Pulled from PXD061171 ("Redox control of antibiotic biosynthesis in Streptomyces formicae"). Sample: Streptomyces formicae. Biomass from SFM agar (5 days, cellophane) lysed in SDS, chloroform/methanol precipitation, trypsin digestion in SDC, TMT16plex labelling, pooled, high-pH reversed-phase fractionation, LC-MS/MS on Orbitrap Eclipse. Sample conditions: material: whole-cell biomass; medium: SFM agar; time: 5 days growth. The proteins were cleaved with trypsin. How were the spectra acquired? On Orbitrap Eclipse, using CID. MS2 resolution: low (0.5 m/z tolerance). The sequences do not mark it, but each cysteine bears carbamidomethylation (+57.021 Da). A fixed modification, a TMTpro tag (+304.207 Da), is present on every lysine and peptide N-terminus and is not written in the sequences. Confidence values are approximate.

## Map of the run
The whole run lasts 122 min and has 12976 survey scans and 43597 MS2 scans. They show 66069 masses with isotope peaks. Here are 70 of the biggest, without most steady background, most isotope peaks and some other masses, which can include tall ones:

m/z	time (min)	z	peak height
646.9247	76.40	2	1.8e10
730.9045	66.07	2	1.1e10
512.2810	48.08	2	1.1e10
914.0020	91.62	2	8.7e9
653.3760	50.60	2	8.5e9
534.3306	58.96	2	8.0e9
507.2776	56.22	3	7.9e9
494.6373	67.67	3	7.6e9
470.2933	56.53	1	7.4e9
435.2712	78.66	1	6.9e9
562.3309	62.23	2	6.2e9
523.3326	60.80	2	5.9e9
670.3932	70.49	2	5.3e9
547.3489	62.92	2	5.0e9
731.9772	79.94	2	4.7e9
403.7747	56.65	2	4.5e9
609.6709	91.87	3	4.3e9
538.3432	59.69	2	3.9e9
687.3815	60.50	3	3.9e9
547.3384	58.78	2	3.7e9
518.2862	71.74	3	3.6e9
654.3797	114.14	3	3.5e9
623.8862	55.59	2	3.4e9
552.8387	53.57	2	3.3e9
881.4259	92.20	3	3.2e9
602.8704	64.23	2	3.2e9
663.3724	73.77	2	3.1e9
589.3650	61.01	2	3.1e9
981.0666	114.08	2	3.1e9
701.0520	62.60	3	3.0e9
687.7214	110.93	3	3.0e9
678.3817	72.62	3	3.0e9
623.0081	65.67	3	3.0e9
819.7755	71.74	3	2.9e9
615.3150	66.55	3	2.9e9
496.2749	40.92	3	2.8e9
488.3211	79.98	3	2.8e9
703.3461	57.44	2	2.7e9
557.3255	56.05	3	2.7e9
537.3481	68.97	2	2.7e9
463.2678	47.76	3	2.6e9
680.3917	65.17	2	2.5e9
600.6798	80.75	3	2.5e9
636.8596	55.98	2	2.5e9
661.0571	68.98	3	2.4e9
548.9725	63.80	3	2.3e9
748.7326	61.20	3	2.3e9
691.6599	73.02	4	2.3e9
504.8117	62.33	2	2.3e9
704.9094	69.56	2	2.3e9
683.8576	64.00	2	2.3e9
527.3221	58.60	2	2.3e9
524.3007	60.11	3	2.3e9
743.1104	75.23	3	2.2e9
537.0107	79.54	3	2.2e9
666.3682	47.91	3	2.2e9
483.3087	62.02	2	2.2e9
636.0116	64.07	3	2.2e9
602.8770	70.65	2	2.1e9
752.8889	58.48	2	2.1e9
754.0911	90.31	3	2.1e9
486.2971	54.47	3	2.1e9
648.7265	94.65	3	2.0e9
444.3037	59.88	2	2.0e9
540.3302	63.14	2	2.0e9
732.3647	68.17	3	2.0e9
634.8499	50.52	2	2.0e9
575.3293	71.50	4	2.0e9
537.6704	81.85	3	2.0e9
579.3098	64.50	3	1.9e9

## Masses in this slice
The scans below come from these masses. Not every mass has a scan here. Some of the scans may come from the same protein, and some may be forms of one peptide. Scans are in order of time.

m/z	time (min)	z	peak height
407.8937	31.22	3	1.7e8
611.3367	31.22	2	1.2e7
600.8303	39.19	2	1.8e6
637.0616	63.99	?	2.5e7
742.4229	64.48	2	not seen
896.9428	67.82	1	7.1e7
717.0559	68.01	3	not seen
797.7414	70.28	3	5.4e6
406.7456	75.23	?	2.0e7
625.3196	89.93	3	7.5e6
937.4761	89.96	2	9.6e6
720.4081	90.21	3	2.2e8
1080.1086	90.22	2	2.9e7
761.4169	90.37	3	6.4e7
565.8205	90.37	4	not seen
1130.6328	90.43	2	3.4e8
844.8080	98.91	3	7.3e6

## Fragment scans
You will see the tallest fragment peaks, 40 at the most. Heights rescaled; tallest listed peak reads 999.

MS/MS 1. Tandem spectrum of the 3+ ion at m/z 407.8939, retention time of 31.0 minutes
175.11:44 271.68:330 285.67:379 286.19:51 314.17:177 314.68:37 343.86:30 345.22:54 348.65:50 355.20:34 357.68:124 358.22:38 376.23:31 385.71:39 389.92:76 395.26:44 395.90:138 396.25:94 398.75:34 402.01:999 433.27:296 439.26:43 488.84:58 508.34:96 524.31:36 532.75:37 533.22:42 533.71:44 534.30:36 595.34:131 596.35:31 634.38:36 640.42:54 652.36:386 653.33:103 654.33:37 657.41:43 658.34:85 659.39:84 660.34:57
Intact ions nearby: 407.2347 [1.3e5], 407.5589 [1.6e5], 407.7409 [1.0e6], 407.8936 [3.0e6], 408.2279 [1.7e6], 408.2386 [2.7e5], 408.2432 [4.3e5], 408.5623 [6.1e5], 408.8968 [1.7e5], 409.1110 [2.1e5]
Fragment annotation: {"y1 +R": 175.11, "y3 +VA": 345.22, "y4 +Y": 508.34, "y5 +S": 595.34, "y6 +G": 652.36, "y7 2+ +H": 395.26, "b1 +A": 376.23, "b2 +G": 433.27, "b3 2+ +H": 285.67, "b4 2+ +G": 314.17, "b5 2+ +S": 357.68, "b6 2+ +Y": 439.26, "b7 2+ +V": 488.84, "b8 2+ +A": 524.31, "y6-H2O": 634.38, "parent-H2O 3+": 402.01, "y5 13C": 596.35, "y6 13C": 653.33}
Candidates, best first:
* AGHGSYVAR - 99%
Protein: D-hydantoinase (KY5_6703, A0A291QJ36)

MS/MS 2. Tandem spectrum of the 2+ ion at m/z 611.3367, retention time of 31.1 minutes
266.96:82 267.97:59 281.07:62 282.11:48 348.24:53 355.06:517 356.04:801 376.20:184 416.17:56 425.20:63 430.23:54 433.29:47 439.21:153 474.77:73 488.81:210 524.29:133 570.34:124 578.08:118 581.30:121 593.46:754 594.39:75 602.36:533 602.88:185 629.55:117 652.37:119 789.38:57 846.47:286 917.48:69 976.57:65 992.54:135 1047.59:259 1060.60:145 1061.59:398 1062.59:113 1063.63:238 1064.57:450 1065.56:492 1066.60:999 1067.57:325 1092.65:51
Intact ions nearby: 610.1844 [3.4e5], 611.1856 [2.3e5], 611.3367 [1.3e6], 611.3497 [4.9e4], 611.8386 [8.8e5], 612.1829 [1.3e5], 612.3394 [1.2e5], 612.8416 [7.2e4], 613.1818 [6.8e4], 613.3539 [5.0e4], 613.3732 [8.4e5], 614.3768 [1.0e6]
The same neutral mass as scan 1, in a different charge state and at about the same time. The peaks in common include that scan's b1, b2, b6 2+, b7 2+, b8 2+ and y6.
Fragment annotation: {"y6": 652.37, "y7 +H": 789.38, "y8 +G": 846.47, "b1 +A": 376.20, "b2 +G": 433.29, "b3 +H": 570.34, "b6 2+ +GSY": 439.21, "b7 +V": 976.57, "b7 2+": 488.81, "b8 +A": 1047.59, "b8 2+": 524.29, "a1": 348.24, "parent-H2O 2+": 602.36}
Candidates, best first:
* AGHGSYVAR - 99%
Protein: D-hydantoinase (KY5_6703, A0A291QJ36)

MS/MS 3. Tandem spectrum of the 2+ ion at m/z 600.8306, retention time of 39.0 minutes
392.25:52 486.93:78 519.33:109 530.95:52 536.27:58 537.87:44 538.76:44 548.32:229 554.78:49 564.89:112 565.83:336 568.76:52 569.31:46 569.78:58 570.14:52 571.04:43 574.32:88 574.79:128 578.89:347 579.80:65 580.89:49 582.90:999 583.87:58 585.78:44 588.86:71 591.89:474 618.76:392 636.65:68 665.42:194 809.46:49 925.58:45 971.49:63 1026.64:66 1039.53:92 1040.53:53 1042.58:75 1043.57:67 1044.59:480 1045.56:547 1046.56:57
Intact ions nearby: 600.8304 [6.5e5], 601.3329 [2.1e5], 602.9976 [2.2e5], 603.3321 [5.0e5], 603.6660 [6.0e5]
Fragment annotation: {"y7": 809.46, "b1 +S": 392.25, "b4 +TAT": 665.42, "b6 +PY": 925.58, "b7 +T": 1026.64, "y4-NH3": 519.33, "parent-H2O 2+": 591.89}
Candidates, best first:
* STATPYTR - 90%
Protein: Teneurin-like YD-shell domain-containing protein (KY5_6072, A0A291QH01)

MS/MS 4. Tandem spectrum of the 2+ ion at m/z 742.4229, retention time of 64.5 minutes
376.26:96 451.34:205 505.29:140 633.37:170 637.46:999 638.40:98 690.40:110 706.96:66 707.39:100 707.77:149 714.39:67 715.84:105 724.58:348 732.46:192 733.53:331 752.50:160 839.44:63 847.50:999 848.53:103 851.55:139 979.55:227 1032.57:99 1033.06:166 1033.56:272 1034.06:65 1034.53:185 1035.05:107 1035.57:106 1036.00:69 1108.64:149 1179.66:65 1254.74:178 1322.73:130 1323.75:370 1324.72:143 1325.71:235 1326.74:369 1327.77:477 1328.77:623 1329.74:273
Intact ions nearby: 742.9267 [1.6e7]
Fragment annotation: {"y1 +K": 451.34, "y2 +W": 637.46, "y3 +D": 752.50, "y4 +V": 851.55, "y6 +GA": 979.55, "y7 +E": 1108.64, "b1 +A": 376.26, "b2 +E": 505.29, "b4 +GA": 633.37, "b5 +V": 732.46, "b6 +D": 847.50, "b7 +W": 1033.56, "b5-H2O": 714.39, "parent-H2O 2+": 733.53, "y2 13C": 638.40, "b6 13C": 848.53}
Candidates, best first:
* AEGAVDWK - 99%
Protein: Putative methyltransferase (KY5_5399, A0A291QFW8)

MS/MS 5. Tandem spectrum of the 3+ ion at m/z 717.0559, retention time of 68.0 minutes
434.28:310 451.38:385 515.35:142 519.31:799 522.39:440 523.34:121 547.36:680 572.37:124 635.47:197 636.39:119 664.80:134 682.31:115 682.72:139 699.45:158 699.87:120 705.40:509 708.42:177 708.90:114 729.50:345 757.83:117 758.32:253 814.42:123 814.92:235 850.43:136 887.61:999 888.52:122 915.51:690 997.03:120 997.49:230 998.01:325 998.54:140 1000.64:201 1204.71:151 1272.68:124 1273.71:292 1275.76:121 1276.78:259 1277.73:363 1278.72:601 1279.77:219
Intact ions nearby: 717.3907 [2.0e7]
Fragment annotation: {"y1 +K": 451.38, "y2 +A": 522.39, "y3 +L": 635.47, "y7 2+": 515.35, "y13 2+": 887.61, "b11 2+": 758.32, "b12 2+ or y12-H2O 2+": 814.42, "y2 13C": 523.34}
Candidates, best first:
* AQDLSWDAEGHLAK - 99%
Protein: Teneurin-like YD-shell domain-containing protein (KY5_6072, A0A291QH01)

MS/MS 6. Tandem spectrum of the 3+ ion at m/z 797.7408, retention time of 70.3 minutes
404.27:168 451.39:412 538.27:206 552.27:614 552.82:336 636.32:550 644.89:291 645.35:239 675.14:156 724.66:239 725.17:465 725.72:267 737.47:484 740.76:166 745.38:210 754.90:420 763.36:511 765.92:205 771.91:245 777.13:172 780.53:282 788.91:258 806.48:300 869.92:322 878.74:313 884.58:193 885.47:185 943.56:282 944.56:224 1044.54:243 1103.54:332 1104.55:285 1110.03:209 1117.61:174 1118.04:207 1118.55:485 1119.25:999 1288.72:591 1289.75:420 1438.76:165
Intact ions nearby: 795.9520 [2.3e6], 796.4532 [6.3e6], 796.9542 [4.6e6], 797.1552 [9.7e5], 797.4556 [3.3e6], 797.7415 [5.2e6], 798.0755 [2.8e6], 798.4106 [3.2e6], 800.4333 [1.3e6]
Fragment annotation: {"y1 +K": 451.39, "y3 +GQ": 636.32, "y4 +T": 737.47, "y5 +F": 884.58, "y6 +C": 1044.54, "y8 +PF": 1288.72, "y8 2+": 644.89, "y9 2+ +C": 725.17, "b1 +V": 404.27, "b5": 806.48, "b6 +H": 943.56, "b7 +C": 1103.54, "b7 2+": 552.27, "b12 2+": 878.74, "b10-H2O 2+": 745.38, "b7 13C": 1104.55, "y8 13C": 1289.75}
Candidates, best first:
* VVSTDHCPFCFTGQK - 99%
Protein: D-hydantoinase (KY5_6703, A0A291QJ36)

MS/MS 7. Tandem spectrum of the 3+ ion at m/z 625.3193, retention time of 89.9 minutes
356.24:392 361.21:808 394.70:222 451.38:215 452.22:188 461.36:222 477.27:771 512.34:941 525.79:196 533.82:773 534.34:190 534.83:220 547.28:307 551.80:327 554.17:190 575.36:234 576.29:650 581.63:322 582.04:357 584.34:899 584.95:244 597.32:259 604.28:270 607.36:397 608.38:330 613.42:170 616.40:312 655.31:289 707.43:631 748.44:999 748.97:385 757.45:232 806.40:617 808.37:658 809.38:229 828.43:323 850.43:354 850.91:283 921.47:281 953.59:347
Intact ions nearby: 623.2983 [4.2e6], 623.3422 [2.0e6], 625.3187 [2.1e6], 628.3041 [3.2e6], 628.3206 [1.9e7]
Fragment annotation: {"y2 +WR": 361.21, "y4 +SV": 547.28, "y5 +C": 707.43, "y6 +T": 808.37, "y7 +L": 921.47, "y7 2+": 461.36, "b5": 806.40, "b6 +F": 953.59, "b7 2+ +L": 533.82, "b8 2+ +T": 584.34, "b11 2+ +CSV": 757.45, "b12 2+ +W": 850.43, "b8-H2O 2+": 575.36, "b9-H2O 2+": 655.31, "b11-H2O 2+": 748.44, "b2 or b6 2+": 477.27, "y6 13C": 809.38}
Candidates, best first:
* DGESLFLTCSVWR - 99%
Protein: Single-stranded DNA-binding protein (KY5_4036c, A0A291QC54)

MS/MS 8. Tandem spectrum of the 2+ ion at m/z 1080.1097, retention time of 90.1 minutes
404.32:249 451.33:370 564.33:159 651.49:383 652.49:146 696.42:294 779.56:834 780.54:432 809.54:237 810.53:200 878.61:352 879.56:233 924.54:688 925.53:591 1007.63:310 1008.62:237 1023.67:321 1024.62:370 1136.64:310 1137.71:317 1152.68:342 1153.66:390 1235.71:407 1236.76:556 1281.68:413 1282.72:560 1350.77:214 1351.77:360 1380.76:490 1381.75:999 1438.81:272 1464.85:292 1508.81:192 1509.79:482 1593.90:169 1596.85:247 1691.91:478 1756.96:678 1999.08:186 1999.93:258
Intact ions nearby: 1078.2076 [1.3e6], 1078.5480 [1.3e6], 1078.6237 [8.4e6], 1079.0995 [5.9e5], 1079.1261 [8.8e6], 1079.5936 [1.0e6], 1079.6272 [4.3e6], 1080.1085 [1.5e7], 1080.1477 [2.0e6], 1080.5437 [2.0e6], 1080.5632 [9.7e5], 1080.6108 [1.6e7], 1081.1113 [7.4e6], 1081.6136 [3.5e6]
Fragment annotation: {"y1 +K": 451.33, "y2 +L": 564.33, "y3 +S": 651.49, "y5 +GA": 779.56, "y6 +V": 878.61, "y7 +E": 1007.63, "y8 +E": 1136.64, "y9 +V": 1235.71, "y10 +D": 1350.77, "b1 +V": 404.32, "b3 +YE": 696.42, "b4 +L": 809.54, "b5 +D": 924.54, "b6 +V": 1023.67, "b7 +E": 1152.68, "b8 +E": 1281.68, "b9 +V": 1380.76, "b11 +GA": 1508.81, "y3 13C": 652.49, "y5 13C": 780.54, "y6 13C": 879.56, "y7 13C": 1008.62}
Candidates, best first:
* VYELDVEEVGASLK - 99%
Protein: Single-stranded DNA-binding protein (KY5_4036c, A0A291QC54)

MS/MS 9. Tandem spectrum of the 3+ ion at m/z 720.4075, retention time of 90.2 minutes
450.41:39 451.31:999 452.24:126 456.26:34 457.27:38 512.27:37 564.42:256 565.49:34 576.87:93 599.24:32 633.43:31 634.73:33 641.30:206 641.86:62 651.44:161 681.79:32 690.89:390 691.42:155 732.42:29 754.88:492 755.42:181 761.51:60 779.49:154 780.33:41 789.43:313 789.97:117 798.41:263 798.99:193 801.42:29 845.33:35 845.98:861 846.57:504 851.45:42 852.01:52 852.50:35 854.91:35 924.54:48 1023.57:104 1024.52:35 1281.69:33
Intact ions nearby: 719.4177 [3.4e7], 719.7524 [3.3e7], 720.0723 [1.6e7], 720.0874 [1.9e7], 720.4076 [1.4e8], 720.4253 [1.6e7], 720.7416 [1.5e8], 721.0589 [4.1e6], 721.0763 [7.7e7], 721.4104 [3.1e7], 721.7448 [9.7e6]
Same neutral mass as scan 8, in a different charge state and at about the same time. Shared peaks include scan 8's b5, b6, b8, y1, y2, y3 and y5.
Fragment annotation: {"y1 +K": 451.31, "y2 +L": 564.42, "y3 +S": 651.44, "y5 +GA": 779.49, "y11 2+": 732.42, "b5": 924.54, "b6 +V": 1023.57, "b7 2+ +E": 576.87, "b8 +E": 1281.69, "b8 2+": 641.30, "b9 2+ +V": 690.89, "b11 2+ +GA": 754.88, "b12 2+ +S": 798.41, "b13 2+ +L": 854.91, "y3-H2O": 633.43, "y5-H2O": 761.51, "b9-H2O 2+": 681.79, "b12-H2O 2+": 789.43, "b13-H2O 2+": 845.98, "y1 13C": 452.24, "y2 13C": 565.49, "y5 13C": 780.33, "b6 13C": 1024.52}
Candidates, best first:
* VYELDVEEVGASLK - 99%
Protein: Single-stranded DNA-binding protein (KY5_4036c, A0A291QC54)

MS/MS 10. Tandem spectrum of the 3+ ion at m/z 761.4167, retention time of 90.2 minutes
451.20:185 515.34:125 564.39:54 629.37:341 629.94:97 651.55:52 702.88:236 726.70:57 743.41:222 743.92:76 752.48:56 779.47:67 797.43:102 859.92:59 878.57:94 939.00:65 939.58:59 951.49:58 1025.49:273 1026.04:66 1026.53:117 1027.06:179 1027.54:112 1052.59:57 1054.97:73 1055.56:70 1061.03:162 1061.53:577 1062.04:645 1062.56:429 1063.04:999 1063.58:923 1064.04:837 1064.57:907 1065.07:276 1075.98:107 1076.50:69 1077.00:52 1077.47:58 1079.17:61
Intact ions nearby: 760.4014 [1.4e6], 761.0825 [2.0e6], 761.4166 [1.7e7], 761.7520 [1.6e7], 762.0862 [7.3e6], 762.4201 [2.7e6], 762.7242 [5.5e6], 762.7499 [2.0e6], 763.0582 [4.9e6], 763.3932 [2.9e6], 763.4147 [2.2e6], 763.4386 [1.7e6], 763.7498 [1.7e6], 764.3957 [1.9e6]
Fragment annotation: {"y1 +K": 451.20, "y2 +L": 564.39, "y3 +S": 651.55, "y6 +VGA": 878.57, "y7 2+ +E[Cation:Na]": 515.34, "y9 2+ +VE": 629.37, "y14 2+": 939.00, "b4": 797.43, "b6 +LD": 1025.49, "b9 2+ +VEE[Cation:Na]": 702.88, "b10 2+ +V": 752.48, "b13 2+ +GAS": 859.92, "y11 2+ or b10-H2O 2+": 743.41}
Candidates, best first:
* TVYELDVEEVGASLK with a sodium ion in place of a proton (+21.982 Da); the site is not settled - 40%
* another sequence or form - 60%
Protein: Single-stranded DNA-binding protein (KY5_4036c, A0A291QC54), if the peptide is right

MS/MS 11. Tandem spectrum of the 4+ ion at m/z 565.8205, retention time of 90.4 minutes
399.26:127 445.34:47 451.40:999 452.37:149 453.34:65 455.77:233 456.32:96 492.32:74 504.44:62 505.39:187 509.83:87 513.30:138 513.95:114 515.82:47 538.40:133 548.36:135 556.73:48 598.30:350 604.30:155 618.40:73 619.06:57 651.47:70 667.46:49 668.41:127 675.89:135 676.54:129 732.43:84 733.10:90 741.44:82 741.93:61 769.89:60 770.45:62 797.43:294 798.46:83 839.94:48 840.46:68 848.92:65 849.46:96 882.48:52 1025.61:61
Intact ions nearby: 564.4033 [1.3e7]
Compared with scan 8, the neutral mass is about 101.05 Da heavier. The peaks in common include that scan's y1 and y3. Moved by the same mass: that scan's b1 to 505.39 (b2 here), b3 to 797.43 (b4 here), b5 to 1025.61 (b6 here).
Fragment annotation: {"y1 +K": 451.40, "y3 +SL": 651.47, "y7 2+": 504.44, "y10 2+ +DVE": 675.89, "b2 +TV": 505.39, "b3 +Y": 668.41, "b4 +E": 797.43, "b4 2+": 399.26, "b5 2+ +L": 455.77, "b6 +D": 1025.61, "b6 2+": 513.30, "b10 2+": 741.44, "b11 2+ +G": 769.89, "b13 2+ +AS": 848.92, "b13-H2O 2+": 839.94, "y11 2+ or b10-H2O 2+": 732.43, "y1 13C": 452.37, "b4 13C": 798.46}
Candidates, best first:
* TVYELDVEEVGASLK - 99%
Protein: Single-stranded DNA-binding protein (KY5_4036c, A0A291QC54)

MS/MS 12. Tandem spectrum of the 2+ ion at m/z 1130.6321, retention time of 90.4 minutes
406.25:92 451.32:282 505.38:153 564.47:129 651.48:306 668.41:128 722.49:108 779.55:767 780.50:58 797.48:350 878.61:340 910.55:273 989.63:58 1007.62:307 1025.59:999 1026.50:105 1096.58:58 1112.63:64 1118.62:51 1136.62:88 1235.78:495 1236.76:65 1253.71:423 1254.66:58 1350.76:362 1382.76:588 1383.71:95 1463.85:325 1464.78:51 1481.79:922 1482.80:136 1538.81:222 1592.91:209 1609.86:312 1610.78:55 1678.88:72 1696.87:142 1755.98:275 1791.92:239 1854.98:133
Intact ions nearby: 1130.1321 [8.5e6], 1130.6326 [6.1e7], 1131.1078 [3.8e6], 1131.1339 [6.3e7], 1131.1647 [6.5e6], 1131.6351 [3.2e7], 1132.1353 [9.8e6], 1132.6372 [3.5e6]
The same neutral mass as scan 11, in a different charge state and at about the same time. The peaks in common include that scan's b2, b3, b4, b6, y1 and y3.
Fragment annotation: {"y1 +K": 451.32, "y2 +L": 564.47, "y3 +S": 651.48, "y4 +A": 722.49, "y5 +G": 779.55, "y6 +V": 878.61, "y7 +E": 1007.62, "y8 +E": 1136.62, "y9 +V": 1235.78, "y10 +D": 1350.76, "y11 +L": 1463.85, "y12 +E": 1592.91, "y13 +Y": 1755.98, "y14 +V": 1854.98, "b1 +T": 406.25, "b2 +V": 505.38, "b3 +Y": 668.41, "b4 +E": 797.48, "b5 +L": 910.55, "b6 +D": 1025.59, "b8 +VE": 1253.71, "b9 +E": 1382.76, "b10 +V": 1481.79, "b11 +G": 1538.81, "b12 +A": 1609.86, "b13 +S": 1696.87, "y7-H2O": 989.63, "y8-H2O": 1118.62, "b13-H2O": 1678.88, "b14-H2O": 1791.92, "a7": 1096.58, "b6 13C": 1026.50, "y9 13C": 1236.76, "b8 13C": 1254.66, "b9 13C": 1383.71, "b10 13C": 1482.80, "b12 13C": 1610.78}
Candidates, best first:
* TVYELDVEEVGASLK - 99%
Protein: Single-stranded DNA-binding protein (KY5_4036c, A0A291QC54)

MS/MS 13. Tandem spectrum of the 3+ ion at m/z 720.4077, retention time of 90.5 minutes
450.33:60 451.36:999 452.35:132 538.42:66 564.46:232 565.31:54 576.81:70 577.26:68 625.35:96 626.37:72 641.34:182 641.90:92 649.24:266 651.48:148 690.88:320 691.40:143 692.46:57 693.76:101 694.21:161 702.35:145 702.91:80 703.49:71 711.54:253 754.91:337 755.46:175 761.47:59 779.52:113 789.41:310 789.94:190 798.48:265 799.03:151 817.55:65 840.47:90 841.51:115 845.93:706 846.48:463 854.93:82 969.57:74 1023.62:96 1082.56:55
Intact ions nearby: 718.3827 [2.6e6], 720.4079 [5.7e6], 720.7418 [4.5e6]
Same precursor as scan 9 and at about the same time. The peaks in common include scan 9's b9 2+, b11 2+, b12 2+, b13 2+, y1, y2, y3 and y5.
Fragment annotation: {"y1 +K": 451.36, "y2 +L": 564.46, "y3 +S": 651.48, "y5 +GA": 779.52, "b6": 1023.62, "b7 2+ +E": 576.81, "b8 2+ +E": 641.34, "b9 2+ +V": 690.88, "b11 2+ +GA": 754.91, "b12 2+ +S": 798.48, "b13 2+ +L": 854.93, "y5-H2O": 761.47, "b12-H2O 2+": 789.41, "b13-H2O 2+": 845.93, "y1 13C": 452.35, "y2 13C": 565.31}
Candidates, best first:
* VYELDVEEVGASLK - 90%
Protein: Single-stranded DNA-binding protein (KY5_4036c, A0A291QC54)

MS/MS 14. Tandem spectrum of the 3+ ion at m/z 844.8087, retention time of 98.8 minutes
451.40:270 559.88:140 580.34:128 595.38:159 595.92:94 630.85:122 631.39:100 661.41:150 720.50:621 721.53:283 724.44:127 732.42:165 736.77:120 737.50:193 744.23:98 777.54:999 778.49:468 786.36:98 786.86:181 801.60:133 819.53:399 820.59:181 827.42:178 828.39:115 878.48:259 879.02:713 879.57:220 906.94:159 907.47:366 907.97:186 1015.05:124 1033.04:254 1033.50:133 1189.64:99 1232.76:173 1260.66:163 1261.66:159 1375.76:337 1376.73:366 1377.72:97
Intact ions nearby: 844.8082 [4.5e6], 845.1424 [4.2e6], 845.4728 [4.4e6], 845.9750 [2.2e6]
Fragment annotation: {"y1 +K": 451.40, "y4 +PTA": 720.50, "y5 +G": 777.54, "b6 2+": 559.88, "b7 +A": 1189.64, "b7 2+": 595.38, "b8 +A": 1260.66, "b8 2+": 630.85, "b9 +D": 1375.76, "b11 2+ +PV": 786.86, "b13 2+ +LA": 878.48, "b14 2+ +G": 907.47, "a8": 1232.76, "y4 13C": 721.53, "b8 13C": 1261.66}
Candidates, best first:
* EWWQLAAADPVLAGPTAK - 90%
Protein: Putative methyltransferase (KY5_5399, A0A291QFW8)

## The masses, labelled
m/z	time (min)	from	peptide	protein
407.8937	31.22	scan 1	AGHGSYVAR	D-hydantoinase (A0A291QJ36)
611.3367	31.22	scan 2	AGHGSYVAR	D-hydantoinase (A0A291QJ36)
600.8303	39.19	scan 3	STATPYTR	Teneurin-like YD-shell domain-containing protein (A0A291QH01)
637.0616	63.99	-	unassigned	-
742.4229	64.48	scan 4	AEGAVDWK	Putative methyltransferase (A0A291QFW8)
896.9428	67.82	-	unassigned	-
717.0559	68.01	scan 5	AQDLSWDAEGHLAK	Teneurin-like YD-shell domain-containing protein (A0A291QH01)
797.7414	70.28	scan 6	VVSTDHCPFCFTGQK	D-hydantoinase (A0A291QJ36)
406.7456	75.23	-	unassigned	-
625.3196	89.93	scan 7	DGESLFLTCSVWR	Single-stranded DNA-binding protein (A0A291QC54)
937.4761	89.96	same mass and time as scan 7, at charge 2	DGESLFLTCSVWR	Single-stranded DNA-binding protein (A0A291QC54)
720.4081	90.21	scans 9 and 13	VYELDVEEVGASLK	Single-stranded DNA-binding protein (A0A291QC54)
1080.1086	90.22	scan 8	VYELDVEEVGASLK	Single-stranded DNA-binding protein (A0A291QC54)
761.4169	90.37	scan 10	TVYELDVEEVGASLK with a sodium ion in place of a proton (+21.982 Da); the site is not settled (only a guess)	Single-stranded DNA-binding protein (A0A291QC54), if the peptide is right
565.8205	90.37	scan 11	TVYELDVEEVGASLK	Single-stranded DNA-binding protein (A0A291QC54)
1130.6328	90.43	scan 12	TVYELDVEEVGASLK	Single-stranded DNA-binding protein (A0A291QC54)
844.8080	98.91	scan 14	EWWQLAAADPVLAGPTAK	Putative methyltransferase (A0A291QFW8)

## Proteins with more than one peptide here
- Scans 1, 2 and 6: 2 peptides of D-hydantoinase (KY5_6703, A0A291QJ36). These scans cover residues 314-328 and 449-457 of its 464 residues.
- Scans 3 and 5: 2 peptides of Teneurin-like YD-shell domain-containing protein (KY5_6072, A0A291QH01). These scans cover residues 508-515 and 1663-1676 of its 2094 residues.
- Scans 4 and 14: 2 peptides of Putative methyltransferase (KY5_5399, A0A291QFW8). These scans cover residues 189-214 of its 261 residues.
- Scans 7, 8, 9, 11, 12 and 13: 3 peptides of Single-stranded DNA-binding protein (KY5_4036c, A0A291QC54). These scans cover residues 49-61 and 97-111 of its 199 residues. Scan 10 may belong here too.